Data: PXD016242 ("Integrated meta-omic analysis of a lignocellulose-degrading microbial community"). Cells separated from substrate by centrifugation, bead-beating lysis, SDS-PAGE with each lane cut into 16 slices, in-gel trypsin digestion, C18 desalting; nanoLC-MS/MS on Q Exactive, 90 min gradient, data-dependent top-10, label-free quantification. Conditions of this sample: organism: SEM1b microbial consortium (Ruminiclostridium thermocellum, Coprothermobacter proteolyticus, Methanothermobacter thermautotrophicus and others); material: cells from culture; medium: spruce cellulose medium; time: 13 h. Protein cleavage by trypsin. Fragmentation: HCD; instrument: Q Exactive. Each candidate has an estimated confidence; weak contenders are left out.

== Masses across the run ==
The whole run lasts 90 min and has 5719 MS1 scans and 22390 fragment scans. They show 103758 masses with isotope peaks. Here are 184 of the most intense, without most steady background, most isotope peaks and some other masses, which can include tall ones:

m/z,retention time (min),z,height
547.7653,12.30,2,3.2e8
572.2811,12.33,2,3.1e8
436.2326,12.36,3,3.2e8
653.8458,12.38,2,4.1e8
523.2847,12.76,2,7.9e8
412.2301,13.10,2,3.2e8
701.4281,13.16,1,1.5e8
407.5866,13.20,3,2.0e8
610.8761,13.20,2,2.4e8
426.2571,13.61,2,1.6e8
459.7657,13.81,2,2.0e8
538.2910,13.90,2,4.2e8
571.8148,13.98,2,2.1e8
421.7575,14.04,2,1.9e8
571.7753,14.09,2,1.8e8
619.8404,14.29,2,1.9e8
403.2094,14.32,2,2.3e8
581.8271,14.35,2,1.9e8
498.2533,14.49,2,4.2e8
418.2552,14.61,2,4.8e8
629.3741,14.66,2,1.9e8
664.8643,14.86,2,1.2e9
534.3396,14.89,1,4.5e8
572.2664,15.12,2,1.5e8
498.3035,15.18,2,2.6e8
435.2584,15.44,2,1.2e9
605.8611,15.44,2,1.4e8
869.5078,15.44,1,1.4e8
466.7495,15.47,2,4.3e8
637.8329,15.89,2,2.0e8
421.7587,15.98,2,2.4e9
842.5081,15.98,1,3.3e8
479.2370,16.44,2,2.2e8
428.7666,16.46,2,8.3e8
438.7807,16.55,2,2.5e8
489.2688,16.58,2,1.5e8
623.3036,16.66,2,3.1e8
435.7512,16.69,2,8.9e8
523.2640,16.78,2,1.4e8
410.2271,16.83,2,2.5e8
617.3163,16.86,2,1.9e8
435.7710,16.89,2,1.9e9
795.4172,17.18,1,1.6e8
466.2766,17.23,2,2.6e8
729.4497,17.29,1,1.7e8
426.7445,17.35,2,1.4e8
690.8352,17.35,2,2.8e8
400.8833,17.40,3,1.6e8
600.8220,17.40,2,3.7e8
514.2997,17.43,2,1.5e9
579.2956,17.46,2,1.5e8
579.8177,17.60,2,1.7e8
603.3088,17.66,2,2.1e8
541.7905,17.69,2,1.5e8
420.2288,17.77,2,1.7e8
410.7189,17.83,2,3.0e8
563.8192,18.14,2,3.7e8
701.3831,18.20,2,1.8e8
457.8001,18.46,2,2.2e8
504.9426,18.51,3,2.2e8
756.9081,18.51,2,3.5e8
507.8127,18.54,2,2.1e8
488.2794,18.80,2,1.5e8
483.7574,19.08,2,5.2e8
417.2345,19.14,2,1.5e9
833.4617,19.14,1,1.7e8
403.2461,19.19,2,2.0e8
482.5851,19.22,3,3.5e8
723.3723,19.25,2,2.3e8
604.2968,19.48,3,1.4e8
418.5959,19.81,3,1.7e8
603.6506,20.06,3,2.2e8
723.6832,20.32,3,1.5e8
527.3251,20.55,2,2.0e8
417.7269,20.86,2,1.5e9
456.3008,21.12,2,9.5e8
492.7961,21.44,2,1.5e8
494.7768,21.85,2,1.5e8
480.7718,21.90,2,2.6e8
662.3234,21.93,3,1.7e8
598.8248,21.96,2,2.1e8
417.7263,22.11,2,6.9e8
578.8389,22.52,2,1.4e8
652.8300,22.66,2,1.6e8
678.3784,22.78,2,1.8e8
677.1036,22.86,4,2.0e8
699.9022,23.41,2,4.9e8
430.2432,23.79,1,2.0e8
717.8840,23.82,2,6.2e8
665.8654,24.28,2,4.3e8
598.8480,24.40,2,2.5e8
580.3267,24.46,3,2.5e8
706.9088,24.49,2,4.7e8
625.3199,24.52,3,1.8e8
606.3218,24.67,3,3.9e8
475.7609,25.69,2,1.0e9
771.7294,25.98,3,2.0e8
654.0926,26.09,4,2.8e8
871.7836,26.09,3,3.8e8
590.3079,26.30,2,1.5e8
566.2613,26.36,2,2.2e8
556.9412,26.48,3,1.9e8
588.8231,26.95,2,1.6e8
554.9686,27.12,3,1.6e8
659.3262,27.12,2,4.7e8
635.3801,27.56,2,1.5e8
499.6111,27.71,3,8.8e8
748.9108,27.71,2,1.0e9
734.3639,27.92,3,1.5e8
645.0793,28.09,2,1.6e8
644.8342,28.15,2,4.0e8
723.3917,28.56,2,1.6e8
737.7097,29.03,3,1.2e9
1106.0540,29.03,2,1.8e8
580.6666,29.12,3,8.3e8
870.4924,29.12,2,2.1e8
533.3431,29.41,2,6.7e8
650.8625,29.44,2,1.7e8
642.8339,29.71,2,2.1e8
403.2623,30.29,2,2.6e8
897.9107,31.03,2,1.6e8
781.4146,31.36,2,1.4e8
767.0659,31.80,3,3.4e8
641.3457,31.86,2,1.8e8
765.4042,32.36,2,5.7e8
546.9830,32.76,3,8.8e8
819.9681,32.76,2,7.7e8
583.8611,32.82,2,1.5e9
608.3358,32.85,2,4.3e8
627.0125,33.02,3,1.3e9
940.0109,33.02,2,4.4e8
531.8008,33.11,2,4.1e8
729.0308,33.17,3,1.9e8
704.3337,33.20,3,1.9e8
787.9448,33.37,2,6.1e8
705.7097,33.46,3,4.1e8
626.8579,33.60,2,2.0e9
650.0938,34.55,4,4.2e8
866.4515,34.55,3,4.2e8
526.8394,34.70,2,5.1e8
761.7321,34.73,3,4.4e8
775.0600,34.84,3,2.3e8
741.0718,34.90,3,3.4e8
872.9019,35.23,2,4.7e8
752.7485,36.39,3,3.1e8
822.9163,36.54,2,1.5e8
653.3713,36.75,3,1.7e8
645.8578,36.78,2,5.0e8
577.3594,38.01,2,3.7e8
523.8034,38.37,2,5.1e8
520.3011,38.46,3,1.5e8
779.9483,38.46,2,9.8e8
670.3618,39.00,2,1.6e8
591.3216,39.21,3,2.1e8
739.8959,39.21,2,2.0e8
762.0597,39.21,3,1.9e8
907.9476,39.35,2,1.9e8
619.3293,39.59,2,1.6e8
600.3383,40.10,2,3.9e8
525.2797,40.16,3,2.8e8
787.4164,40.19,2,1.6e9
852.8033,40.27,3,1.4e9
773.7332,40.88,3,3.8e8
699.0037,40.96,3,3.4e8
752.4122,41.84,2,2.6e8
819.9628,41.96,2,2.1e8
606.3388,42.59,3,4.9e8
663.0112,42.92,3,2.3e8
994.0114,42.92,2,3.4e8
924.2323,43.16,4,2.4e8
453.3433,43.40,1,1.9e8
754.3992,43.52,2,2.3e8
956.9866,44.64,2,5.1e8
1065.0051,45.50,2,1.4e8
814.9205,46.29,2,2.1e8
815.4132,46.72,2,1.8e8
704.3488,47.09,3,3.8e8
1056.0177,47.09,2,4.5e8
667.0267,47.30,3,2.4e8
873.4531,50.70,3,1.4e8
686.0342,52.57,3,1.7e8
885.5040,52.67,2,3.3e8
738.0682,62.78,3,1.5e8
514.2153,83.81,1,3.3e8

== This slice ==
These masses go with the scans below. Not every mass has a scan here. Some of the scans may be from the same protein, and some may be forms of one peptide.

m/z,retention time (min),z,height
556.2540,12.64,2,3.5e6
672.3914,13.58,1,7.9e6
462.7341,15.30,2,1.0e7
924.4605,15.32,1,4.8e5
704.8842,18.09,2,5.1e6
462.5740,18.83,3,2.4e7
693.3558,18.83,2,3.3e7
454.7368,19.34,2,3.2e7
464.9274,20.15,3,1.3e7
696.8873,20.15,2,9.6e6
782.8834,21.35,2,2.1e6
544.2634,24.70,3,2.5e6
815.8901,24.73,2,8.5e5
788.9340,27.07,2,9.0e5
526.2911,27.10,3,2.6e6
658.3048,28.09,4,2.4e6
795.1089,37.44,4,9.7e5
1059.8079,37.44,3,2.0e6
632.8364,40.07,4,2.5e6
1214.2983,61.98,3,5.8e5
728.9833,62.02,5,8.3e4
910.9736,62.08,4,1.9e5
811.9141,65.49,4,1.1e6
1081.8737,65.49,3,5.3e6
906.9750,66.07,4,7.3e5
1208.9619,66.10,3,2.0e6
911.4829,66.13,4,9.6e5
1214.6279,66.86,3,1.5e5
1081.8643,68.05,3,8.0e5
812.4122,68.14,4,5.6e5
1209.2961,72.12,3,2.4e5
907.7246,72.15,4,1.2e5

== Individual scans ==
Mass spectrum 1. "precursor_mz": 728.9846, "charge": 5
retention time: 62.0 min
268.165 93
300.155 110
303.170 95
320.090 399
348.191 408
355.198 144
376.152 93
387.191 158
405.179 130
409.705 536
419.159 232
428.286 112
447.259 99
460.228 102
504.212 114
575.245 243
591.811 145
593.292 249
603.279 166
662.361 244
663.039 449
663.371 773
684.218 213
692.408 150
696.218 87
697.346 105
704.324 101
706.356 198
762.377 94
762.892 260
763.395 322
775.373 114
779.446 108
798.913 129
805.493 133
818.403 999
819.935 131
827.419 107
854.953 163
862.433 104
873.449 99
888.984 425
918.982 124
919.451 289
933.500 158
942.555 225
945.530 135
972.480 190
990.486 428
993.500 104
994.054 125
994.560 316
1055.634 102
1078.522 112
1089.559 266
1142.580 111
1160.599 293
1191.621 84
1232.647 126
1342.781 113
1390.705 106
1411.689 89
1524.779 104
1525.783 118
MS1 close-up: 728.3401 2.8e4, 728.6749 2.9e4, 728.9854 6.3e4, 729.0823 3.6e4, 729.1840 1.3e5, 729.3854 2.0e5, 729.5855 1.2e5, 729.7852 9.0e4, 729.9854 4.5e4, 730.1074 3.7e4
Fragment annotation: 818.40 y7, 409.71 y7++, 990.49 y9, 348.19 b3, 320.09 int GM(ox)D, 763.40 b15++ iso1, 1160.60 y11, 919.45 y8, 1089.56 y10, 762.89 b15++, 593.29 y5, 575.25 int PQGYE, 419.16 int VGM(ox)D, 706.36 b14++, 972.48 y9-H2O, 854.95 b17++, 355.20 y3-H2O, 918.98 b19++, 1525.78 b15 iso1, 1142.58 y11-H2O, 300.16 int DIA, 697.35 b14-H2O++, 1524.78 b15, 993.50 y20-H2O++, 460.23 y8++, 704.32 y6-NH3, 447.26 b4, 376.15 int M(ox)DI, 1411.69 b14
Suggested sequence: LAYVGDGNNVAHSLLLAAGLVGM(ox)DIAVATPQGYEPK [90%]
From: Ornithine carbamoyltransferase (argF, B5Y9F2, Coprothermobacter proteolyticus)

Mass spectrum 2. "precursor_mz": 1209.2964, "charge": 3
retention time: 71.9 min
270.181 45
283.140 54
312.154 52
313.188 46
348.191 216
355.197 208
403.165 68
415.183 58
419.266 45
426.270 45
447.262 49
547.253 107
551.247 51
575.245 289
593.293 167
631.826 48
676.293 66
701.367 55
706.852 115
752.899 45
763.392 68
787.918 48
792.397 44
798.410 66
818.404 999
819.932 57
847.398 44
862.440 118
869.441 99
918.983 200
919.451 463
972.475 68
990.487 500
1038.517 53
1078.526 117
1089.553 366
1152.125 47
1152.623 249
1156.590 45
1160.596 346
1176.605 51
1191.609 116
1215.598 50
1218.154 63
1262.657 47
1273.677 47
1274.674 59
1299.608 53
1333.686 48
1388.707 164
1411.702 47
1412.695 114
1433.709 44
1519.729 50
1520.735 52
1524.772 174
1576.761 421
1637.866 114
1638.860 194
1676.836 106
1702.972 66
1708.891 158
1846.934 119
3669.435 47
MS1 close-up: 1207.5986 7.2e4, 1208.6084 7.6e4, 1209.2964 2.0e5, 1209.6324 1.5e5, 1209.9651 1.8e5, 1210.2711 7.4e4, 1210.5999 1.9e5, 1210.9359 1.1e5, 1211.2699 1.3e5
Fragment annotation: 818.40 y7, 990.49 y9, 919.45 y8, 1576.76 y15, 1089.55 y10, 1160.60 y11, 575.25 int PQGYE, 348.19 b3, 355.20 y3-H2O, 918.98 b19++, 1638.86 b16 iso1, 1524.77 b15, 593.29 y5, 1388.71 y13, 1708.89 b17, 1412.70 b14 iso1, 1637.87 b16, 972.48 y9-H2O, 403.17 int VGMD, 1274.67 y12 iso1, 283.14 int PQG, 1520.74 y14 iso1, 1176.61 b24++, 1519.73 y14, 447.26 b4, 1273.68 y12, 1411.70 b14, 313.19 int LAAG, 270.18 int GLV, 419.27 a4
Suggested sequence: LAYVGDGNNVAHSLLLAAGLVGMDIAVATPQGYEPK as its M+1 isotope [90%]
From: Ornithine carbamoyltransferase (argF, B5Y9F2, Coprothermobacter proteolyticus)

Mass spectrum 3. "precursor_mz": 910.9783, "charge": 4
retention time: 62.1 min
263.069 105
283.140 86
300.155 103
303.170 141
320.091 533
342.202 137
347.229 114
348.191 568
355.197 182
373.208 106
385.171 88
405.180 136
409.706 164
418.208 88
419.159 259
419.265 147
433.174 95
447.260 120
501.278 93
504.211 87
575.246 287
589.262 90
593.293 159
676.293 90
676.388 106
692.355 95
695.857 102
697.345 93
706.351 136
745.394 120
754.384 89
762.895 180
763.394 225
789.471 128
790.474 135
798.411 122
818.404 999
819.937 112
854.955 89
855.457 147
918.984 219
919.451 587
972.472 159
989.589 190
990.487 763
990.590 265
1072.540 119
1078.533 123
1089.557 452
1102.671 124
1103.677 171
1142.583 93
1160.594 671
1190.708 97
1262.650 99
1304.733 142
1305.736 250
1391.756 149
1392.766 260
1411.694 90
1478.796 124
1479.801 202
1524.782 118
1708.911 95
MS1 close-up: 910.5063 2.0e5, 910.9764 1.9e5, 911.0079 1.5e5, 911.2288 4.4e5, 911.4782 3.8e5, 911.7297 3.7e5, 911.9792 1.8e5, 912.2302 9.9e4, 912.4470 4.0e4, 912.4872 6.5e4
The same neutral mass as scan 1, at another charge and at about the same time. Recurring here: scan 1's b19++, y5, y7, y7++, y8, y9, y10 and y11.
Fragment annotation: 818.40 y7, 990.49 y9, 1160.59 y11, 919.45 y8, 348.19 b3, 320.09 int GM(ox)D, 1089.56 y10, 575.25 int PQGYE, 419.16 int VGM(ox)D, 763.39 b15++ iso1, 918.98 b19++, 355.20 y3-H2O, 762.90 b15++, 409.71 y7++, 972.47 y9-H2O, 593.29 y5, 855.46 b17++ iso1, 419.27 a4, 706.35 b14++, 447.26 b4, 1072.54 y10-NH3, 1524.78 b15, 373.21 y3, 263.07 int M(ox)D, 300.16 int DIA, 1708.91 b17, 433.17 int GM(ox)DI, 697.35 b14-H2O++, 1142.58 y11-H2O, 1411.69 b14, 854.96 b17++, 754.38 b15-NH3++, 283.14 int PQG
Suggested sequence: LAYVGDGNNVAHSLLLAAGLVGM(ox)DIAVATPQGYEPK [90%]
From: Ornithine carbamoyltransferase (argF, B5Y9F2, Coprothermobacter proteolyticus)

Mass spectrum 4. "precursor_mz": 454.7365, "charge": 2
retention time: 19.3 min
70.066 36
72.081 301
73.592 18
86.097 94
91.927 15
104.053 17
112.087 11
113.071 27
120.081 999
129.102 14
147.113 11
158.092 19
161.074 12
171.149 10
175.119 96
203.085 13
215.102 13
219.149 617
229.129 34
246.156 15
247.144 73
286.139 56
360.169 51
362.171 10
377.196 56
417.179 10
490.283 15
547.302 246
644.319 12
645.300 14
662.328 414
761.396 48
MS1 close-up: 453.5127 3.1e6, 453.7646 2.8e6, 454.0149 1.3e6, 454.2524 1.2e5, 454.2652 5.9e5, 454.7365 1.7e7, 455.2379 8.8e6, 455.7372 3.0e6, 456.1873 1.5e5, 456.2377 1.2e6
Fragment annotation: 120.08 Imm-F, 219.15 a2, 662.33 y6, 72.08 Imm-V, 547.30 y5, 175.12 y1, 86.10 Imm-L/I, 247.14 b2, 377.20 y3, 286.14 int DGI, 360.17 y3-NH3, 761.40 y7, 158.09 y1-NH3, 104.05 Imm-M, 246.16 y2, 490.28 y4, 645.30 b6-H2O, 203.09 int MA, 215.10 int VD, 644.32 y6-H2O, 112.09 Imm-R-NH3, 417.18 int DGIM, 362.17 b3
Suggested sequence: FVDGIMAR [99%]
From: Ornithine carbamoyltransferase (argF, B5Y9F2, Coprothermobacter proteolyticus)

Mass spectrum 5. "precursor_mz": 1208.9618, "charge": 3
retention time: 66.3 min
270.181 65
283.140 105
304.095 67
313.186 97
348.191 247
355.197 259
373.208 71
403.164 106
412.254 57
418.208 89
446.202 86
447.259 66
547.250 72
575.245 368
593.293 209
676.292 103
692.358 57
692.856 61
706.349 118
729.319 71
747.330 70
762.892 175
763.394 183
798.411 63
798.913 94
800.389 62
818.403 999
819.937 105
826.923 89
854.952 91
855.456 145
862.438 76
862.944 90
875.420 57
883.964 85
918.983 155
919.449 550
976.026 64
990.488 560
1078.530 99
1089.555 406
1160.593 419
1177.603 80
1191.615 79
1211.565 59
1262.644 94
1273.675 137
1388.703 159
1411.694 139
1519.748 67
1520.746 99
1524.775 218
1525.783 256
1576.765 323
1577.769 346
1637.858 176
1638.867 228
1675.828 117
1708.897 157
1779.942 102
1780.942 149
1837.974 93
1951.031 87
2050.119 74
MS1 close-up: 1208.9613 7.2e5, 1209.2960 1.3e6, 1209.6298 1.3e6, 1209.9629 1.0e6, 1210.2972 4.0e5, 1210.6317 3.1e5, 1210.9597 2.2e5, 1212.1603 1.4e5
Relative to scan 3, this peptide measures about 16.02 Da lighter. The peaks in common include that scan's b19++, y3, y5, y7, y8, y9, y10 and y11.
Fragment annotation: 818.40 y7, 990.49 y9, 919.45 y8, 1160.59 y11, 1089.56 y10, 575.25 int PQGYE, 1577.77 y15 iso1, 1576.77 y15, 355.20 y3-H2O, 1525.78 b15 iso1, 348.19 b3, 1638.87 b16 iso1, 1524.78 b15, 593.29 y5, 763.39 b15++ iso1, 1637.86 b16, 762.89 b15++, 1388.70 y13, 1708.90 b17, 918.98 b19++, 1780.94 b18 iso1, 855.46 b17++ iso1, 1411.69 b14, 1273.68 y12, 706.35 b14++, 1675.83 y16, 403.16 int VGMD, 283.14 int PQG, 1779.94 b18, 1520.75 y14 iso1, 313.19 int LAAG, 854.95 b17++, 446.20 int PQGY, 373.21 y3, 1519.75 y14, 304.10 int GMD, 447.26 b4, 270.18 int GLV, 800.39 y7-H2O
Suggested sequence: LAYVGDGNNVAHSLLLAAGLVGMDIAVATPQGYEPK [99%]
From: Ornithine carbamoyltransferase (argF, B5Y9F2, Coprothermobacter proteolyticus)

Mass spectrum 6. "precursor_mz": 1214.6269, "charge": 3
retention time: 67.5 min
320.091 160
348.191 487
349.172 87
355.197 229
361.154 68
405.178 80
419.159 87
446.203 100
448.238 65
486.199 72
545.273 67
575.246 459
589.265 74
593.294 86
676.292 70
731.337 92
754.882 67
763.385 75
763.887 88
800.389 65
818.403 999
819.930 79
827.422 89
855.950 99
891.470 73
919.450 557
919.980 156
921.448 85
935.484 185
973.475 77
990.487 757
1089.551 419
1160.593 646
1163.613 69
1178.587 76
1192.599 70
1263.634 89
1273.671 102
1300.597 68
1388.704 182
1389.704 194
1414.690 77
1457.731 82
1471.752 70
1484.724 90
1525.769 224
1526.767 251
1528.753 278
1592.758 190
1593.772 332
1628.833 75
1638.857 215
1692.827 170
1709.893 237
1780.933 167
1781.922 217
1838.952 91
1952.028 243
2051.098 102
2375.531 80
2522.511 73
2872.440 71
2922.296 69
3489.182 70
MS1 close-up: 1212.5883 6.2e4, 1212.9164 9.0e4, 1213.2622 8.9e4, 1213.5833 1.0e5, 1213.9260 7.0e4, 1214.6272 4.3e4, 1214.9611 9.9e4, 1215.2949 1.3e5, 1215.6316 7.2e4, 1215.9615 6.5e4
Fragment annotation: 818.40 y7, 990.49 y9, 1160.59 y11, 919.45 y8, 348.19 b3, 575.25 int PQGYE, 1089.55 y10, 1593.77 y15 iso1, 1528.75 y15-CH4SO, 1526.77 b15 iso1, 1709.89 b17, 355.20 y3-H2O, 1525.77 b15, 1781.92 b18 iso1, 1638.86 b16, 1389.70 y13 iso1, 1592.76 y15, 1388.70 y13, 1692.83 b17-NH3, 1780.93 b18, 320.09 int GM(ox)D, 1273.67 y12, 446.20 int PQGY, 763.89 b15++ iso1, 419.16 int VGM(ox)D, 593.29 y5, 819.93 b16++, 973.48 y9-NH3, 763.39 b15++, 1163.61 y23-NH3++, 545.27 y10++, 754.88 b15-NH3++, 800.39 y7-H2O
Suggested sequence: LAYVGDGN(deam)NVAHSLLLAAGLVGM(ox)DIAVATPQGYEPK [45%]; or LAYVGDGNN(deam)VAHSLLLAAGLVGM(ox)DIAVATPQGYEPK [35%]
From: Ornithine carbamoyltransferase (argF, B5Y9F2, Coprothermobacter proteolyticus), if the peptide is right

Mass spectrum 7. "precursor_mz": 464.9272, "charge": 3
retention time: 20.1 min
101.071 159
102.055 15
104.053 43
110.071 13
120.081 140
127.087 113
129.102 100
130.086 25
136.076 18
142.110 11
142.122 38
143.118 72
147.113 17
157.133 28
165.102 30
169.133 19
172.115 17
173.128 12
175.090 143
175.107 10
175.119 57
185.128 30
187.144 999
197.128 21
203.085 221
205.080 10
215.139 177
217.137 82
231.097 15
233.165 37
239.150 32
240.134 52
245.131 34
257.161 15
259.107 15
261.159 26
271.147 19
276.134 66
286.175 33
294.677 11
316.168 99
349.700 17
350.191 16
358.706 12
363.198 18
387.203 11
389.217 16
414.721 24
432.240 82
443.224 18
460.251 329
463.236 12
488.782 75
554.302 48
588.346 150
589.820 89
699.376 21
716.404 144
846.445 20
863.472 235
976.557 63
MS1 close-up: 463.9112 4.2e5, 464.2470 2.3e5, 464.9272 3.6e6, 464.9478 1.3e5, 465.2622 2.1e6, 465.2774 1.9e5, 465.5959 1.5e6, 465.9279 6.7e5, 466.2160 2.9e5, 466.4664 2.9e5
Fragment annotation: 187.14 a2, 460.25 y4, 863.47 y7, 203.09 int AM, 215.14 b2, 101.07 Imm-Q, 588.35 y5, 716.40 y6, 175.09 int AM-CO, 120.08 Imm-F, 316.17 int LAM, 589.82 y10++, 217.14 int MI-CO, 432.24 y7++, 488.78 y8++, 276.13 int FQ, 976.56 y8, 175.12 y1, 554.30 y9++, 104.05 Imm-M, 233.17 int IF-CO, 245.13 int MI, 286.18 b3, 185.13 int LA, 157.13 int LA-CO, 261.16 int IF, 699.38 y6-NH3, 197.13 b2-H2O, 846.45 y7-NH3, 443.22 y4-NH3, 363.20 y3, 349.70 y6-H2O++, 350.19 y6-NH3++, 389.22 int IFQ, 257.16 int QK, 463.24 int AMIF, 358.71 y6++, 294.68 y5++
Suggested sequence: TLAMIFQKPSTR [99%]
From: Ornithine carbamoyltransferase (argF, B5Y9F2, Coprothermobacter proteolyticus)

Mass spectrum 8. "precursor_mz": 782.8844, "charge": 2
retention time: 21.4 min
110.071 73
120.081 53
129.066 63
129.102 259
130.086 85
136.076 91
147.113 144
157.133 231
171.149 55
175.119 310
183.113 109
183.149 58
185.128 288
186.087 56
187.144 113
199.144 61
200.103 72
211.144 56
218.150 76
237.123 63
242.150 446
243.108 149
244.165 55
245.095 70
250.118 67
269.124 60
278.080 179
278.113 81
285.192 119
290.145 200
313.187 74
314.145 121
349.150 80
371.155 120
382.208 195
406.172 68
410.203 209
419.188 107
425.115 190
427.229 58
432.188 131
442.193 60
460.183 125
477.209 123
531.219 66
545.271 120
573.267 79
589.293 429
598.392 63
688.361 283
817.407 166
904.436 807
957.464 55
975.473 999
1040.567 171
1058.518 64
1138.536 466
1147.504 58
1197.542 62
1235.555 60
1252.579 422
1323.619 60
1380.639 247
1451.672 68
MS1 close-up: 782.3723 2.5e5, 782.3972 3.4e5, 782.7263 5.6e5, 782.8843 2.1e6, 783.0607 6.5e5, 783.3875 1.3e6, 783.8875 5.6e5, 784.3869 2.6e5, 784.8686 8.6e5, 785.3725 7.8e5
Fragment annotation: 975.47 y9, 904.44 y8, 1138.54 y10, 242.15 b3, 589.29 y5, 1252.58 y11, 175.12 y1, 185.13 b2, 688.36 y6, 1380.64 y13, 157.13 a2, 410.20 b5-NH3, 290.15 y2, 817.41 y7, 243.11 int GAN, 314.15 int AGAN, 285.19 a4, 419.19 y3, 136.08 Imm-Y, 278.11 int NY, 349.15 int ANY, 573.27 b6-NH3, 313.19 b4, 200.10 int AGA, 406.17 int GANY, 1451.67 y14, 250.12 int NY-CO, 129.07 int AG, 1235.56 y11-NH3, 1323.62 y12, 427.23 b5, 186.09 int AN, 957.46 y9-H2O
Suggested sequence: IAGANYASEVGLEDR [99%]
From: Tetrahydromethanopterin S-methyltransferase subunit H (mtrH, O27224, Methanothermobacter thermautotrophicus)

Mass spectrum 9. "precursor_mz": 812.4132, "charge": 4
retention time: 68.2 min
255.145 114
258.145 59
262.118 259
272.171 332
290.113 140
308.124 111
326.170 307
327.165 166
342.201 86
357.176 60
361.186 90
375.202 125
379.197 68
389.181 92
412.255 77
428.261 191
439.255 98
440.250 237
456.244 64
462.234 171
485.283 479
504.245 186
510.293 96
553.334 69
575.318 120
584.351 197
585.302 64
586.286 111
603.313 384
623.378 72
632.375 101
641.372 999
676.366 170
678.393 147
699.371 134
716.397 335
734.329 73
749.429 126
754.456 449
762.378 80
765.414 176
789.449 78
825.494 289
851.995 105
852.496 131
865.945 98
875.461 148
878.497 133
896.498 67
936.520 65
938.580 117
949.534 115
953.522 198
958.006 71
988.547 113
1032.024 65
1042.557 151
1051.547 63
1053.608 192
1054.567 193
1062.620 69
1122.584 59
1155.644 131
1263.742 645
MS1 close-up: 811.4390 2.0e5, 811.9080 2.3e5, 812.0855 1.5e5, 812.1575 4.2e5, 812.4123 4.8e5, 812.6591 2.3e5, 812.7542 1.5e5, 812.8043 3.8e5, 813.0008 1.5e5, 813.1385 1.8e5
Fragment annotation: 603.31 b6, 716.40 b7, 504.25 b5, 462.23 y3, 676.37 y5, 290.11 b3-H2O, 575.32 y4, 308.12 b3, 389.18 b4-H2O, 789.45 y6, 936.52 y7, 585.30 b6-H2O, 1051.55 y8, 1122.58 y9, 258.15 y2-H2O
Suggested sequence: YGSVPVINGLSDEEHPSQVLADFLTIWEK as its M+3 isotope [75%]; or YGSVPVIN(deam)GLSDEEHPSQVLADFLTIWEK as its M+2 isotope [10%]
From: Ornithine carbamoyltransferase (argF, B5Y9F2, Coprothermobacter proteolyticus)

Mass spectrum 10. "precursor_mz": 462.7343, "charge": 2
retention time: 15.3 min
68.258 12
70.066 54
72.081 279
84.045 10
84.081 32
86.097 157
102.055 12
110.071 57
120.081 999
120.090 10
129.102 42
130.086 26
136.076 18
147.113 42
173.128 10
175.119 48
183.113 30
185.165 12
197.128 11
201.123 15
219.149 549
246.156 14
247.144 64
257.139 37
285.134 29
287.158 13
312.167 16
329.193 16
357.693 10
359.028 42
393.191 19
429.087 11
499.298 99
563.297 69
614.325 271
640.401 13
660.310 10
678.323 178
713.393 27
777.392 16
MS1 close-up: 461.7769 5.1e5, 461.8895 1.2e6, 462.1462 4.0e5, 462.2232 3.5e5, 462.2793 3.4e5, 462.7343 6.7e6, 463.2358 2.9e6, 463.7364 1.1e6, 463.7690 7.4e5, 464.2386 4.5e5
Relative to scan 4, this peptide measures about 16.00 Da heavier. Recurring here: scan 4's b2, y1 and y2. Shifted by that mass: scan 4's y3 to 393.19, y5 to 563.30, y6 to 678.32, y7 to 777.39.
Fragment annotation: 120.08 Imm-F, 219.15 a2, 72.08 Imm-V, 614.33 y6-CH4SO, 678.32 y6, 86.10 Imm-L/I, 499.30 y5-CH4SO, 563.30 y5, 247.14 b2, 175.12 y1, 713.39 y7-CH4SO, 393.19 y3, 777.39 y7, 329.19 y3-CH4SO, 246.16 y2, 660.31 y6-H2O
Suggested sequence: FVDGIM(ox)AR [99%]
From: Ornithine carbamoyltransferase (argF, B5Y9F2, Coprothermobacter proteolyticus)

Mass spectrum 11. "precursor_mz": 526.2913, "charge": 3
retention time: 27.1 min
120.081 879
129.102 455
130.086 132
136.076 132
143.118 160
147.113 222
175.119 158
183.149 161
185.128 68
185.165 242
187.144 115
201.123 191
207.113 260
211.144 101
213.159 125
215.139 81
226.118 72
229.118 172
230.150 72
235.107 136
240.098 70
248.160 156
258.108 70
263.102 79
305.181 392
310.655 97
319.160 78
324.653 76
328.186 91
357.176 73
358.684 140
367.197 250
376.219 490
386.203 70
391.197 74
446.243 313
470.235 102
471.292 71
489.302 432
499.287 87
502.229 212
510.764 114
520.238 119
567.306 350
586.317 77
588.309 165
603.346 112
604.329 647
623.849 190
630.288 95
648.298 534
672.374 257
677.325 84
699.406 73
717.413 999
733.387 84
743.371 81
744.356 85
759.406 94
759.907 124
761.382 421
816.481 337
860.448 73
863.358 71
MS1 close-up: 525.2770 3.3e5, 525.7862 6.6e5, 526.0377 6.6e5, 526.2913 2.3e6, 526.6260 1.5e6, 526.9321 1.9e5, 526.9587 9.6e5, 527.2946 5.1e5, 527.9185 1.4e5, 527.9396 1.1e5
Fragment annotation: 717.41 y7, 120.08 Imm-F, 604.33 y6, 648.30 b5, 376.22 y4, 129.10 y1-H2O, 489.30 y5, 761.38 b6, 305.18 y3, 816.48 y8, 185.17 int IV-CO, 147.11 y1, 502.23 b4-H2O, 201.12 int LD-CO, 229.12 int LD, 248.16 y2, 235.11 a2, 130.09 y1-NH3, 213.16 int IV, 520.24 b4, 630.29 b5-H2O, 328.19 int VLD, 499.29 int KEQI, 744.36 b6-NH3, 733.39 a6, 743.37 b6-H2O, 263.10 b2, 586.32 y6-H2O, 324.65 b5++, 391.20 b3, 860.45 b7, 357.18 int DIAG, 699.41 y7-H2O, 230.15 y2-H2O, 471.29 y5-H2O, 386.20 int KEQ, 240.10 int EQ-H2O, 258.11 int EQ, 185.13 int IA
Suggested sequence: FDKEQIVLDIAGTK [99%]
From: Tetrahydromethanopterin S-methyltransferase subunit H (mtrH, O27224, Methanothermobacter thermautotrophicus)

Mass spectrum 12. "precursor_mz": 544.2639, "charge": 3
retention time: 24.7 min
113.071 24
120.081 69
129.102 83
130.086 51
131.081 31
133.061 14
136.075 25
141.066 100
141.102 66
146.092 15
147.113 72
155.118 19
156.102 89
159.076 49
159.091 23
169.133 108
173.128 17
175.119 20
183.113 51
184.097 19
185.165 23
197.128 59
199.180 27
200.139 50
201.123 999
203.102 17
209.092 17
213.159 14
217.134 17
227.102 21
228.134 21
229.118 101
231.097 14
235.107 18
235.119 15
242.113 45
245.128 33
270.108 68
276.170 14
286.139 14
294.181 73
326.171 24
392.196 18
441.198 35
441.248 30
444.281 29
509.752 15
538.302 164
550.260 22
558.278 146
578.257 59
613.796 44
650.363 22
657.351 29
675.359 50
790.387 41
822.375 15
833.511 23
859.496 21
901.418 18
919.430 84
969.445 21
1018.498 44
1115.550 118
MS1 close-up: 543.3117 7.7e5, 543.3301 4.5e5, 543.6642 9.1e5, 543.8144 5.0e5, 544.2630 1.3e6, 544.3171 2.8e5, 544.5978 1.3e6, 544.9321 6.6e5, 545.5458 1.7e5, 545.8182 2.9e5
Fragment annotation: 201.12 a2, 538.30 y4, 558.28 y9++, 1115.55 y9, 169.13 int PV-CO, 229.12 b2, 141.07 int GT-H2O, 919.43 y7, 129.10 y1-H2O, 294.18 y2, 147.11 y1, 120.08 Imm-F, 197.13 int PV, 578.26 int PVEDH, 130.09 y1-NH3, 675.36 y5, 159.08 int GT, 1018.50 y8, 613.80 y10-H2O++, 790.39 y6, 441.20 int PVED, 245.13 int PF, 131.08 int GT-CO, 441.25 y3, 326.17 int EPV, 227.10 int EP, 901.42 y7-H2O, 392.20 int PFF, 209.09 int EP-H2O, 217.13 int PF-CO, 203.10 int TE-CO, 235.12 int HP, 509.75 y8++, 231.10 int TE, 276.17 y2-H2O, 286.14 b3
Suggested sequence: DIGTEPVEDHPFFK [99%]
From: Tetrahydromethanopterin S-methyltransferase subunit H (mtrH, O27224, Methanothermobacter thermautotrophicus)

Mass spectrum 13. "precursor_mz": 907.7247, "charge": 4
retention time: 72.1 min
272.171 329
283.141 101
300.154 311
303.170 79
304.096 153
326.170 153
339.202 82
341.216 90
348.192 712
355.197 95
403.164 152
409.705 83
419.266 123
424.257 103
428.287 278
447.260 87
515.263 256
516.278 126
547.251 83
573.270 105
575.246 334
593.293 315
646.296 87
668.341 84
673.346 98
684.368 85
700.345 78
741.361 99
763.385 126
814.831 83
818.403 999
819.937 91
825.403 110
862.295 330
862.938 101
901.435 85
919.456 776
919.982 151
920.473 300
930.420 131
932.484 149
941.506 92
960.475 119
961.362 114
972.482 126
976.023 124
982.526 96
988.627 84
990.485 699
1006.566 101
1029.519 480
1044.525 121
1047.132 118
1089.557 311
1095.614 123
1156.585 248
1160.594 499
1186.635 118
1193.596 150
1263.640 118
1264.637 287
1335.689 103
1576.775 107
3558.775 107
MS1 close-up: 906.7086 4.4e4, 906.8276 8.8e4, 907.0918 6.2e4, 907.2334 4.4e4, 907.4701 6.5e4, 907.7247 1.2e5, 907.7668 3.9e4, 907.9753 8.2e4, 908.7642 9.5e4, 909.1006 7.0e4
Fragment annotation: 818.40 y7, 919.46 y8, 348.19 b3, 990.49 y9, 1160.59 y11, 575.25 int PQGYE, 593.29 y5, 1089.56 y10, 300.15 int DIA, 304.10 int GMD, 403.16 int VGMD, 972.48 y9-H2O, 763.39 b15++, 976.02 b20++, 419.27 a4, 1576.78 y15, 283.14 int PQG, 355.20 y3-H2O, 341.22 int AGLV, 447.26 b4, 901.44 y8-H2O, 409.71 y7++
Suggested sequence: LAYVGDGN(deam)NVAHSLLLAAGLVGMDIAVATPQGYEPK as its M+2 isotope [50%]; or LAYVGDGNN(deam)VAHSLLLAAGLVGMDIAVATPQGYEPK as its M+2 isotope [40%]
From: Ornithine carbamoyltransferase (argF, B5Y9F2, Coprothermobacter proteolyticus)

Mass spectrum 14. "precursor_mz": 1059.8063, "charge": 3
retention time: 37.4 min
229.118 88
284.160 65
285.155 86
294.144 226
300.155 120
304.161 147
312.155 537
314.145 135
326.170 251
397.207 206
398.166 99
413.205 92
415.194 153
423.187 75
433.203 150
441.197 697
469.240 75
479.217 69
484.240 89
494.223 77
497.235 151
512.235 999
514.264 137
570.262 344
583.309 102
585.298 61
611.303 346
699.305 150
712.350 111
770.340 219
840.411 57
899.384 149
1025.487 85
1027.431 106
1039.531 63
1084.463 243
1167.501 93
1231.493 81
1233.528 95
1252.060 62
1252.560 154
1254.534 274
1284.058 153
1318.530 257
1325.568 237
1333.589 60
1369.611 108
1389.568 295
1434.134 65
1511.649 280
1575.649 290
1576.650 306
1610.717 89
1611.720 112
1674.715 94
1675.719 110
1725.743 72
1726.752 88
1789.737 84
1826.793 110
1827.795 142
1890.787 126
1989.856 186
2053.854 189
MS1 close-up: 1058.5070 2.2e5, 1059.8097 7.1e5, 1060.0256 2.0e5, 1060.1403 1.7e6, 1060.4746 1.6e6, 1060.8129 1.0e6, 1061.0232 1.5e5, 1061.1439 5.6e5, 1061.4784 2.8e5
Fragment annotation: 512.24 b5, 441.20 b4, 312.16 b3, 611.30 b6, 570.26 y4, 1576.65 y13 iso1, 1389.57 y12, 1575.65 y13, 1511.65 y13-CH4SO, 1254.53 y11-CH4SO, 1318.53 y11, 326.17 int PVE, 1084.46 y9, 1325.57 y12-CH4SO, 294.14 b3-H2O, 770.34 y6, 397.21 int PVEA, 2053.85 y17, 1989.86 y17-CH4SO, 1252.56 y23-CH4SO++ iso1, 415.19 y3-H2O, 1284.06 y23++, 699.31 y5, 433.20 y3, 899.38 y7, 304.16 y2, 1827.80 y16-CH4SO iso1, 314.15 int GANA, 1890.79 y16, 300.16 int VEA, 1611.72 y14-CH4SO iso1, 712.35 b7, 1826.79 y16-CH4SO, 1675.72 y14 iso1, 583.31 a6, 1233.53 y22++, 1674.72 y14, 1167.50 y10-CH4SO, 413.21 a4, 1610.72 y14-CH4SO, 484.24 a5, 229.12 int VE, 1726.75 y15-CH4SO iso1, 285.16 int NAV, 1025.49 b11, 1789.74 y15, 1231.49 y10, 494.22 b5-H2O, 423.19 b4-H2O, 1725.74 y15-CH4SO, 284.16 a3, 1252.06 y23-CH4SO++, 1333.59 y24++, 840.41 b9
Suggested sequence: DPVEAVTGANAVYTDVWASM(ox)GQEAEHEER [99%]
From: Ornithine carbamoyltransferase (argF, B5Y9F2, Coprothermobacter proteolyticus)

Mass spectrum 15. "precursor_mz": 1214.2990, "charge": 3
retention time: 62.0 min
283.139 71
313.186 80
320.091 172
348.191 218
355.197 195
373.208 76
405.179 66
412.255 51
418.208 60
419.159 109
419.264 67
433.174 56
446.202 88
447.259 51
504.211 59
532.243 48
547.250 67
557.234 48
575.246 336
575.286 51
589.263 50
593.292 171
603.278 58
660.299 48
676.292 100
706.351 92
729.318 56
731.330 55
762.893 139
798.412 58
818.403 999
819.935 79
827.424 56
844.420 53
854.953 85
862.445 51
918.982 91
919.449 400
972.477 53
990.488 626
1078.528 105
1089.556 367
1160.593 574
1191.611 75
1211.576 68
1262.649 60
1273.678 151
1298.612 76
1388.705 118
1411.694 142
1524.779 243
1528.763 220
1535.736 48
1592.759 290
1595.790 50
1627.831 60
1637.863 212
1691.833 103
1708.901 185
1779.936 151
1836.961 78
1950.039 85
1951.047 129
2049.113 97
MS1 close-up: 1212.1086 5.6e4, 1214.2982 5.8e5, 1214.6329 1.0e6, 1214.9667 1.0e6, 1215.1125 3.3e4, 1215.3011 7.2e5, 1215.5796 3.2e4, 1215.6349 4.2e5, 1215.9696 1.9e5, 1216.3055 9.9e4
The same neutral mass as scan 3, at another charge and at about the same time. Recurring here: that scan's b19++, y3, y5, y7, y8, y9, y10 and y11.
Fragment annotation: 818.40 y7, 990.49 y9, 1160.59 y11, 919.45 y8, 1089.56 y10, 575.25 int PQGYE, 1592.76 y15, 1524.78 b15, 1528.76 y15-CH4SO, 348.19 b3, 1637.86 b16, 355.20 y3-H2O, 1708.90 b17, 320.09 int GM(ox)D, 593.29 y5, 1273.68 y12, 1779.94 b18, 1411.69 b14, 762.89 b15++, 1951.05 b20 iso1, 1388.71 y13, 419.16 int VGM(ox)D, 1691.83 y16, 2049.11 b21, 706.35 b14++, 918.98 b19++, 446.20 int PQGY, 854.95 b17++, 1950.04 b20, 313.19 int LAAG, 1836.96 b19, 1298.61 b13, 373.21 y3, 283.14 int PQG, 1211.58 b12, 419.26 a4, 1627.83 y16-CH4SO, 433.17 int GM(ox)DI, 972.48 y9-H2O, 447.26 b4, 575.29 y5-H2O, 1535.74 y14
Suggested sequence: LAYVGDGNNVAHSLLLAAGLVGM(ox)DIAVATPQGYEPK [99%]
From: Ornithine carbamoyltransferase (argF, B5Y9F2, Coprothermobacter proteolyticus)

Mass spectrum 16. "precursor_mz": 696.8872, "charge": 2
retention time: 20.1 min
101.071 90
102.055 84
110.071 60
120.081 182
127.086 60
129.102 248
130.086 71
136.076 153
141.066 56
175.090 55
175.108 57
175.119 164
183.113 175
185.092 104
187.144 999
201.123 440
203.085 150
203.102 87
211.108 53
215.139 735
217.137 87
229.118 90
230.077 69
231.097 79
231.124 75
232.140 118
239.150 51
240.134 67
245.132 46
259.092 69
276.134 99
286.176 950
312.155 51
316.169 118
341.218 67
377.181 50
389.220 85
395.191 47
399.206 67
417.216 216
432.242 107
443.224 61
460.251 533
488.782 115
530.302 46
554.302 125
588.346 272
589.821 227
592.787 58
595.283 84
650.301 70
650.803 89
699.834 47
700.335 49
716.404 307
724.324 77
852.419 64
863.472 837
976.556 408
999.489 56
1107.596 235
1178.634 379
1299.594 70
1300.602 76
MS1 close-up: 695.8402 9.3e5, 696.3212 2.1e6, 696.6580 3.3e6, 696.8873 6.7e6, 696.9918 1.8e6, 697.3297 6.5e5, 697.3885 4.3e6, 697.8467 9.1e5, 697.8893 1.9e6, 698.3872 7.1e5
The same neutral mass as scan 7, in a different charge state and at about the same time. Shared peaks include that scan's y5, y6, y7, y7++, y8, y8++, y9++ and y10++.
Fragment annotation: 187.14 a2, 286.18 b3, 863.47 y7, 215.14 b2, 460.25 y4, 976.56 y8, 1178.63 y10, 716.40 y6, 588.35 y5, 1107.60 y9, 589.82 y10++, 417.22 b4, 120.08 Imm-F, 175.12 y1, 203.09 int AM, 554.30 y9++, 316.17 int LAM, 488.78 y8++, 432.24 y7++, 185.09 int PS, 276.13 int FQ, 101.07 Imm-Q, 217.14 int MI-CO, 389.22 a4, 399.21 b4-H2O, 443.22 y4-NH3, 175.09 int AM-CO, 245.13 int MI, 530.30 b5
Suggested sequence: TLAMIFQKPSTR [99%]
From: Ornithine carbamoyltransferase (argF, B5Y9F2, Coprothermobacter proteolyticus)

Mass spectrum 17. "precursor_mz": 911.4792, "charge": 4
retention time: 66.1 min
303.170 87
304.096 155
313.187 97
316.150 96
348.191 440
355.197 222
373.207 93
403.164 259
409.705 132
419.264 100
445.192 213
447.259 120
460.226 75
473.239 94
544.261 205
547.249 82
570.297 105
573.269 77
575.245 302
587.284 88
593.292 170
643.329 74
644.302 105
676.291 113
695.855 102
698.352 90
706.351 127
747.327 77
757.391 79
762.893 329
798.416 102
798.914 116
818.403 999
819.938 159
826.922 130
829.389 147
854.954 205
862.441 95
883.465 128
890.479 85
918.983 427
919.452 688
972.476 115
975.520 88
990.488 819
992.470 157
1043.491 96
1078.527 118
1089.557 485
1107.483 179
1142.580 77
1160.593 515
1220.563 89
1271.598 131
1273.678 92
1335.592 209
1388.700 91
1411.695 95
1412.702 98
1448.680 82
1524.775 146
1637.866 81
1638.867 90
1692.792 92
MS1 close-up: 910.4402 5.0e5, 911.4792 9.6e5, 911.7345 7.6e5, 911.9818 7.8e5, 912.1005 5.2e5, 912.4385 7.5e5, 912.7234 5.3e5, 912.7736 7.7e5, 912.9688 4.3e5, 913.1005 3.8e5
Fragment annotation: 818.40 y7, 990.49 y9, 919.45 y8, 1160.59 y11, 1089.56 y10, 348.19 b3, 918.98 b19++, 762.89 b15++, 575.25 int PQGYE, 355.20 y3-H2O, 854.95 b17++, 593.29 y5, 1524.78 b15, 409.71 y7++, 706.35 b14++, 447.26 b4, 972.48 y9-H2O, 419.26 a4, 1412.70 b14 iso1, 313.19 int LAAG, 1411.70 b14, 373.21 y3, 1273.68 y12, 1388.70 y13, 1638.87 b16 iso1, 975.52 b20++, 890.48 b18++, 1637.87 b16, 1142.58 y11-H2O, 460.23 y8++
Suggested sequence: LAYVGDGNNVAHSLLLAAGLVGM(ox)DIAVATPQGYEPK as its M+2 isotope [99%]
From: Ornithine carbamoyltransferase (argF, B5Y9F2, Coprothermobacter proteolyticus)

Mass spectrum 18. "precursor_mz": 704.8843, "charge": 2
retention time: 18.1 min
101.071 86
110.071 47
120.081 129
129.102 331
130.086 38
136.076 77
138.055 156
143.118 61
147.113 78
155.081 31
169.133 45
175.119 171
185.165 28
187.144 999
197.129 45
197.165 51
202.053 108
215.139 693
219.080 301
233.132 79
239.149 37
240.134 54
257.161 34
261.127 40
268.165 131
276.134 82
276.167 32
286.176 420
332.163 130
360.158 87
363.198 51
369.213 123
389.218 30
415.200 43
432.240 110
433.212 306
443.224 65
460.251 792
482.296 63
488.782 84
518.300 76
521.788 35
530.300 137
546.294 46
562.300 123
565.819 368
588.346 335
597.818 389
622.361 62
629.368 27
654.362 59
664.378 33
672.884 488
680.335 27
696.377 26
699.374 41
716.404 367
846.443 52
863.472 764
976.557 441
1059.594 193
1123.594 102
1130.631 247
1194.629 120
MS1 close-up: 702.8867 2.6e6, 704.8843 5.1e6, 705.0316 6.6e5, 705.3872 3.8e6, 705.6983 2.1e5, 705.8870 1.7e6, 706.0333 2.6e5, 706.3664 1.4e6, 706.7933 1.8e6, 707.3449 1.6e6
Compared with scan 16, this peptide measures about 15.99 Da heavier. The peaks in common include that scan's y1, y4, y5, y6, y7, y7++, y8 and y8++. Shifted by that mass, divided by the ion's charge: that scan's b4 to 433.21, b5 to 546.29, y9 to 1123.59, y9++ to 562.30, y10 to 1194.63.
Fragment annotation: 187.14 a2, 460.25 y4, 863.47 y7, 215.14 b2, 672.88 parent-CH4SO++, 976.56 y8, 286.18 b3, 597.82 y10++, 565.82 y10-CH4SO++, 716.40 y6, 588.35 y5, 433.21 b4, 219.08 int AM(ox), 1130.63 y10-CH4SO, 1059.59 y9-CH4SO, 175.12 y1, 530.30 y9-CH4SO++, 268.17 b3-H2O, 332.16 int LAM(ox), 120.08 Imm-F, 369.21 b4-CH4SO, 562.30 y9++, 1194.63 y10, 432.24 y7++, 1123.59 y9, 101.07 Imm-Q, 488.78 y8++, 276.13 int FQ, 233.13 int M(ox)I-CO, 518.30 a5, 443.22 y4-NH3, 482.30 b5-CH4SO, 622.36 y11-CH4SO++, 654.36 y11++, 846.44 y7-NH3, 363.20 y3, 546.29 b5, 197.13 b2-H2O, 415.20 b4-H2O, 699.37 y6-NH3, 261.13 int M(ox)I, 257.16 int QK, 276.17 y2, 389.22 int IFQ, 629.37 b6-CH4SO, 696.38 parent-NH3++
Suggested sequence: TLAM(ox)IFQKPSTR [99%]
From: Ornithine carbamoyltransferase (argF, B5Y9F2, Coprothermobacter proteolyticus)

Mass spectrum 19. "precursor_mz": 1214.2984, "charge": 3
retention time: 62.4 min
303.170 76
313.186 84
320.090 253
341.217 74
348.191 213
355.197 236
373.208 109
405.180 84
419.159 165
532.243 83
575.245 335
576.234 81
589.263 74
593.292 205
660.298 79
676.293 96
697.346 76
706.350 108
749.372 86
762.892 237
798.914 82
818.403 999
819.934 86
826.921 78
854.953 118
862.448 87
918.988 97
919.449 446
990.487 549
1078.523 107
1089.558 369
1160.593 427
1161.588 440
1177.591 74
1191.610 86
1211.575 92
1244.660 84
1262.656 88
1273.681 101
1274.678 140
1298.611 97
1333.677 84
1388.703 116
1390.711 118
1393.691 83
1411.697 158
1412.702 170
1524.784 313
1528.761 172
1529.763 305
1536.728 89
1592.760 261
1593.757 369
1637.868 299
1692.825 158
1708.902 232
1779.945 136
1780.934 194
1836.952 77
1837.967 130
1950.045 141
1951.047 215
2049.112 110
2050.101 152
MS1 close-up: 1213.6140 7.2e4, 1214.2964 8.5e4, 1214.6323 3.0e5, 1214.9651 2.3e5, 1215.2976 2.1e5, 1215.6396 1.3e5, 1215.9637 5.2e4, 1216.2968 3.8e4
The same precursor as scan 15 and at about the same time. Shared peaks include scan 15's y7, y8, y9, y10, y11, y12, y13 and y15.
Fragment annotation: 818.40 y7, 990.49 y9, 919.45 y8, 1161.59 y11 iso1, 1160.59 y11, 1089.56 y10, 1593.76 y15 iso1, 575.25 int PQGYE, 1524.78 b15, 1529.76 y15-CH4SO iso1, 1637.87 b16, 1592.76 y15, 320.09 int GM(ox)D, 762.89 b15++, 355.20 y3-H2O, 1708.90 b17, 1951.05 b20 iso1, 348.19 b3, 593.29 y5, 1780.93 b18 iso1, 1528.76 y15-CH4SO, 1412.70 b14 iso1, 419.16 int VGM(ox)D, 1411.70 b14, 2050.10 b21 iso1, 1950.05 b20, 1274.68 y12 iso1, 1779.95 b18, 1837.97 b19 iso1, 854.95 b17++, 1388.70 y13, 2049.11 b21, 373.21 y3, 706.35 b14++, 1273.68 y12, 918.99 b19++, 1298.61 b13, 1211.58 b12, 313.19 int LAAG, 1393.69 b14-H2O, 1836.95 b19, 697.35 b14-H2O++, 341.22 int AGLV
Suggested sequence: LAYVGDGNNVAHSLLLAAGLVGM(ox)DIAVATPQGYEPK [99%]
From: Ornithine carbamoyltransferase (argF, B5Y9F2, Coprothermobacter proteolyticus)

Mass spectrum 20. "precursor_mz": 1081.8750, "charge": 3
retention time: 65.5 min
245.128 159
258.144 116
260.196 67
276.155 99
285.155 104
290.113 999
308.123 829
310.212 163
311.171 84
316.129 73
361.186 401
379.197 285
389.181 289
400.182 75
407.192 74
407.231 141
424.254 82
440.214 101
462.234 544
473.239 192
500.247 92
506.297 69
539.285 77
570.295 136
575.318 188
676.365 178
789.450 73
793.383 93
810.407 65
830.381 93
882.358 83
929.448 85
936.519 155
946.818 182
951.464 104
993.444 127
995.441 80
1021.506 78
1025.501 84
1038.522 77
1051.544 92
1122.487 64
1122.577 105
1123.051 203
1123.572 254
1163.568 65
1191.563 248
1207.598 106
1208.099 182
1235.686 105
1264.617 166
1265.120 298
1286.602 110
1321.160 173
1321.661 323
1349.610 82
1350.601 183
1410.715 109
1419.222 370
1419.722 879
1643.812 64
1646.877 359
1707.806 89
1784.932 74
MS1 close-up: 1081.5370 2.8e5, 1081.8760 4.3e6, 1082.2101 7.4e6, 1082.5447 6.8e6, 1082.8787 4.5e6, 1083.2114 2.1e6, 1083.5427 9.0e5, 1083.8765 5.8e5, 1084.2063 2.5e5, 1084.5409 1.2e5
Fragment annotation: 290.11 b3-H2O, 1419.72 y25++ iso1, 308.12 b3, 462.23 y3, 1419.22 y25++, 1646.88 y14, 1321.66 y23++ iso1, 1265.12 y22++ iso1, 389.18 b4-H2O, 379.20 a4, 575.32 y4, 1208.10 y21++ iso1, 676.37 y5, 1321.16 y23++, 1264.62 y22++, 310.21 int PVI, 936.52 y7, 258.14 y2-H2O, 1410.72 y25-NH3++, 1207.60 y21++, 1122.58 y9, 285.16 int ING, 276.16 y2, 1051.54 y8, 424.25 int PVIN, 1021.51 y17++, 407.19 b4, 316.13 int WE, 789.45 y6
Suggested sequence: YGSVPVINGLSDEEHPSQVLADFLTIWEK [99%]
From: Ornithine carbamoyltransferase (argF, B5Y9F2, Coprothermobacter proteolyticus)

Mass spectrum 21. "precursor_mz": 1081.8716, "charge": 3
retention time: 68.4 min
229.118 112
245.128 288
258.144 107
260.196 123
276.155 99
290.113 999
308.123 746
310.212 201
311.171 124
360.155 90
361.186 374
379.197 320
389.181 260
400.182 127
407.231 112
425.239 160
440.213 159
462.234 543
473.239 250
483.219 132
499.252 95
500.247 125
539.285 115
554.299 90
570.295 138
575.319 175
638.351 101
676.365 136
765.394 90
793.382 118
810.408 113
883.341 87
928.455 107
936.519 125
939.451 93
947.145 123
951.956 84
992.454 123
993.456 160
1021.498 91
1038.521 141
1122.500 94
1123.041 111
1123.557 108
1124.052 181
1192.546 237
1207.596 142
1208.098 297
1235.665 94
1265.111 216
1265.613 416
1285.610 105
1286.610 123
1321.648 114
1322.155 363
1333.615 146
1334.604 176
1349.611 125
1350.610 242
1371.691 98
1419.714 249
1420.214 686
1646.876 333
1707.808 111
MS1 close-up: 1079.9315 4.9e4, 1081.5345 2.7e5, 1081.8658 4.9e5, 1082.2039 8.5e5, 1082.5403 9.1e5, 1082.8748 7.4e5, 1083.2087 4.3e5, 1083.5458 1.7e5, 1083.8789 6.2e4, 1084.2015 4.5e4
Same precursor as scan 20, but 3 min later. Recurring here: scan 20's b3, y2, y3, y4, y5, y7, y14 and y21++.
Fragment annotation: 290.11 b3-H2O, 308.12 b3, 462.23 y3, 1646.88 y14, 1208.10 y21++ iso1, 389.18 b4-H2O, 310.21 int PVI, 575.32 y4, 1207.60 y21++, 676.37 y5, 936.52 y7, 258.14 y2-H2O, 276.16 y2, 1235.67 y10
Suggested sequence: YGSVPVINGLSDEEHPSQVLADFLTIWEK [90%]
From: Ornithine carbamoyltransferase (argF, B5Y9F2, Coprothermobacter proteolyticus)

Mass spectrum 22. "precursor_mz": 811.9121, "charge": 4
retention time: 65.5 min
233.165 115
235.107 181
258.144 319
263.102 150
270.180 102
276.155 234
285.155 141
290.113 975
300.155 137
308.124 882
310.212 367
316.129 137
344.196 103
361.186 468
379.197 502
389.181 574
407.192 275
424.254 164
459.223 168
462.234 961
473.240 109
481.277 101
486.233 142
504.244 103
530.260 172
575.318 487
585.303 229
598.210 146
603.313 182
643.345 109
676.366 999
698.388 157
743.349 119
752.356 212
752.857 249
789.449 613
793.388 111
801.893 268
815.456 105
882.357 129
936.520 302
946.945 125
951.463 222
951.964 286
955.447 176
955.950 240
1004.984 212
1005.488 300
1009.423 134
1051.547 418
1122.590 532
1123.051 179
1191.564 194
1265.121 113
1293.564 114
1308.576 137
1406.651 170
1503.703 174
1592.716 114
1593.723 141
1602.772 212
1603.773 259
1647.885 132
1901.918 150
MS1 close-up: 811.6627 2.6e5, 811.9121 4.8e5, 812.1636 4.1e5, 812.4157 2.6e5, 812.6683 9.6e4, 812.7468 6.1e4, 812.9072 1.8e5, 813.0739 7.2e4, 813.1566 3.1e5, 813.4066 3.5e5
Fragment annotation: 676.37 y5, 290.11 b3-H2O, 462.23 y3, 308.12 b3, 789.45 y6, 389.18 b4-H2O, 1122.59 y9, 379.20 a4, 575.32 y4, 1051.55 y8, 310.21 int PVI, 258.14 y2-H2O, 936.52 y7, 1005.49 b19++ iso1, 407.19 b4, 955.95 b18++ iso1, 276.16 y2, 585.30 b6-H2O, 1004.98 b19++, 603.31 b6, 235.11 int DF-CO, 955.45 b18++, 530.26 int TIWE, 424.25 int PVIN, 698.39 b7-H2O, 263.10 int DF, 486.23 b5-H2O, 285.16 int ING, 300.16 int LAD, 316.13 int WE, 504.24 b5, 481.28 int PVING
Suggested sequence: YGSVPVINGLSDEEHPSQVLADFLTIWEK as its M+1 isotope [85%]
From: Ornithine carbamoyltransferase (argF, B5Y9F2, Coprothermobacter proteolyticus)

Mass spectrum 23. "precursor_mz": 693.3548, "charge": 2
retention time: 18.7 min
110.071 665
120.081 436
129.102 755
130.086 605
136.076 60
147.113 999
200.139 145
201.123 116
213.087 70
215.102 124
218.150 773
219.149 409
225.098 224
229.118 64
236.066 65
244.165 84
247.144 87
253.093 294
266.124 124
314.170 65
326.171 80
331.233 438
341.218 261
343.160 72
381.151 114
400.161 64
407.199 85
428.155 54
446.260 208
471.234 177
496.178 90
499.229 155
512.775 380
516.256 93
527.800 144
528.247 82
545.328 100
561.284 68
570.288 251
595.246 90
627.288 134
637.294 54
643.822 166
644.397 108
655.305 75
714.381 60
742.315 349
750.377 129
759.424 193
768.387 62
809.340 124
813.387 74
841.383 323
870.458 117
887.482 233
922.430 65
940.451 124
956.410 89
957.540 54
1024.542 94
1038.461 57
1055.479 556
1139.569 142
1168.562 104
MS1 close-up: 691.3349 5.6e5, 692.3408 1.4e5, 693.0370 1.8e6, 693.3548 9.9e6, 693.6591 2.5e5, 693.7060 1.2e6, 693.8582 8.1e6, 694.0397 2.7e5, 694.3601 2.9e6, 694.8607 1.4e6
Fragment annotation: 147.11 y1, 218.15 y2, 129.10 y1-H2O, 110.07 Imm-H, 130.09 y1-NH3, 1055.48 b9, 331.23 y3, 120.08 Imm-F, 219.15 a2, 512.78 y9++, 742.32 b6, 841.38 b7, 253.09 int DH, 570.29 y10++, 887.48 y8, 225.10 int DH-CO, 446.26 y4, 759.42 y7, 471.23 a4, 643.82 y11++, 499.23 b4, 200.14 y2-H2O, 1139.57 y10, 627.29 b5, 215.10 int DV, 266.12 int HQ, 940.45 b8, 870.46 y8-NH3, 201.12 y2-NH3, 381.15 int DHQ, 644.40 y6, 1168.56 b10, 545.33 y5, 1024.54 y9, 496.18 int DHQD, 247.14 b2, 528.25 b9++, 813.39 a7, 343.16 int QDV, 561.28 y10-H2O++, 314.17 int DVV, 229.12 int DL, 400.16 int FDH, 1038.46 b9-NH3
Suggested sequence: VFDHQDVVDLAK [99%]
From: Ornithine carbamoyltransferase (argF, B5Y9F2, Coprothermobacter proteolyticus)

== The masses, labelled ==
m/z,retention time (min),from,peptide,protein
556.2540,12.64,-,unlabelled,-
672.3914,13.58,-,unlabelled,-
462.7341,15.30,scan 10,FVDGIM(ox)AR,argF
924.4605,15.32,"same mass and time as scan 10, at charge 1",FVDGIM(ox)AR,argF
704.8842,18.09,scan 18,TLAM(ox)IFQKPSTR,argF
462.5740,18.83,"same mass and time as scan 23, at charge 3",VFDHQDVVDLAK,argF
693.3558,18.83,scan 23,VFDHQDVVDLAK,argF
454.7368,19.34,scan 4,FVDGIMAR,argF
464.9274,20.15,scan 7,TLAMIFQKPSTR,argF
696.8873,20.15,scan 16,TLAMIFQKPSTR,argF
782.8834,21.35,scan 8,IAGANYASEVGLEDR,mtrH
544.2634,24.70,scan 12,DIGTEPVEDHPFFK,mtrH
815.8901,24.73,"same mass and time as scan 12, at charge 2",DIGTEPVEDHPFFK,mtrH
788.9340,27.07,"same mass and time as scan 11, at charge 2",FDKEQIVLDIAGTK,mtrH
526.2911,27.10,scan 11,FDKEQIVLDIAGTK,mtrH
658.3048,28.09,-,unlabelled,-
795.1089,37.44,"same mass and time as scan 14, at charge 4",DPVEAVTGANAVYTDVWASM(ox)GQEAEHEER,argF
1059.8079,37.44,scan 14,DPVEAVTGANAVYTDVWASM(ox)GQEAEHEER,argF
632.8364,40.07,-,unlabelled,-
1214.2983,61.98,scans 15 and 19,LAYVGDGNNVAHSLLLAAGLVGM(ox)DIAVATPQGYEPK,argF
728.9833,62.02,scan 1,LAYVGDGNNVAHSLLLAAGLVGM(ox)DIAVATPQGYEPK,argF
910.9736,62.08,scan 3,LAYVGDGNNVAHSLLLAAGLVGM(ox)DIAVATPQGYEPK,argF
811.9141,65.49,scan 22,YGSVPVINGLSDEEHPSQVLADFLTIWEK as its M+1 isotope,argF
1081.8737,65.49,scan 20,YGSVPVINGLSDEEHPSQVLADFLTIWEK,argF
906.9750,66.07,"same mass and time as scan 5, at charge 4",LAYVGDGNNVAHSLLLAAGLVGMDIAVATPQGYEPK,argF
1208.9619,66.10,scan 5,LAYVGDGNNVAHSLLLAAGLVGMDIAVATPQGYEPK,argF
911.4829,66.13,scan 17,LAYVGDGNNVAHSLLLAAGLVGM(ox)DIAVATPQGYEPK as its M+2 isotope,argF
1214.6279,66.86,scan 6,LAYVGDGN(deam)NVAHSLLLAAGLVGM(ox)DIAVATPQGYEPK (only a guess),"argF, if the peptide is right"
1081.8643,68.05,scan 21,YGSVPVINGLSDEEHPSQVLADFLTIWEK,argF
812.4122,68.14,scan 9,YGSVPVINGLSDEEHPSQVLADFLTIWEK as its M+3 isotope (uncertain),argF
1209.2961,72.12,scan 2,LAYVGDGNNVAHSLLLAAGLVGMDIAVATPQGYEPK as its M+1 isotope,argF
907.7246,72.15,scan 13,LAYVGDGN(deam)NVAHSLLLAAGLVGMDIAVATPQGYEPK as its M+2 isotope (uncertain),argF

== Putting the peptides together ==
- Scans 1, 2, 3, 4, 5, 7, 9, 10, 13, 14, 15, 16, 17, 18, 19, 20, 21, 22 and 23: 6 peptides of Ornithine carbamoyltransferase (argF, B5Y9F2, Coprothermobacter proteolyticus). These scans cover residues 48-59, 101-149, 158-193 and 216-244 of its 312 residues. Scan 6 may belong here too.
- Scans 8, 11 and 12: 3 peptides of Tetrahydromethanopterin S-methyltransferase subunit H (mtrH, O27224, Methanothermobacter thermautotrophicus). These scans cover residues 4-17, 110-124 and 295-308 of its 310 residues.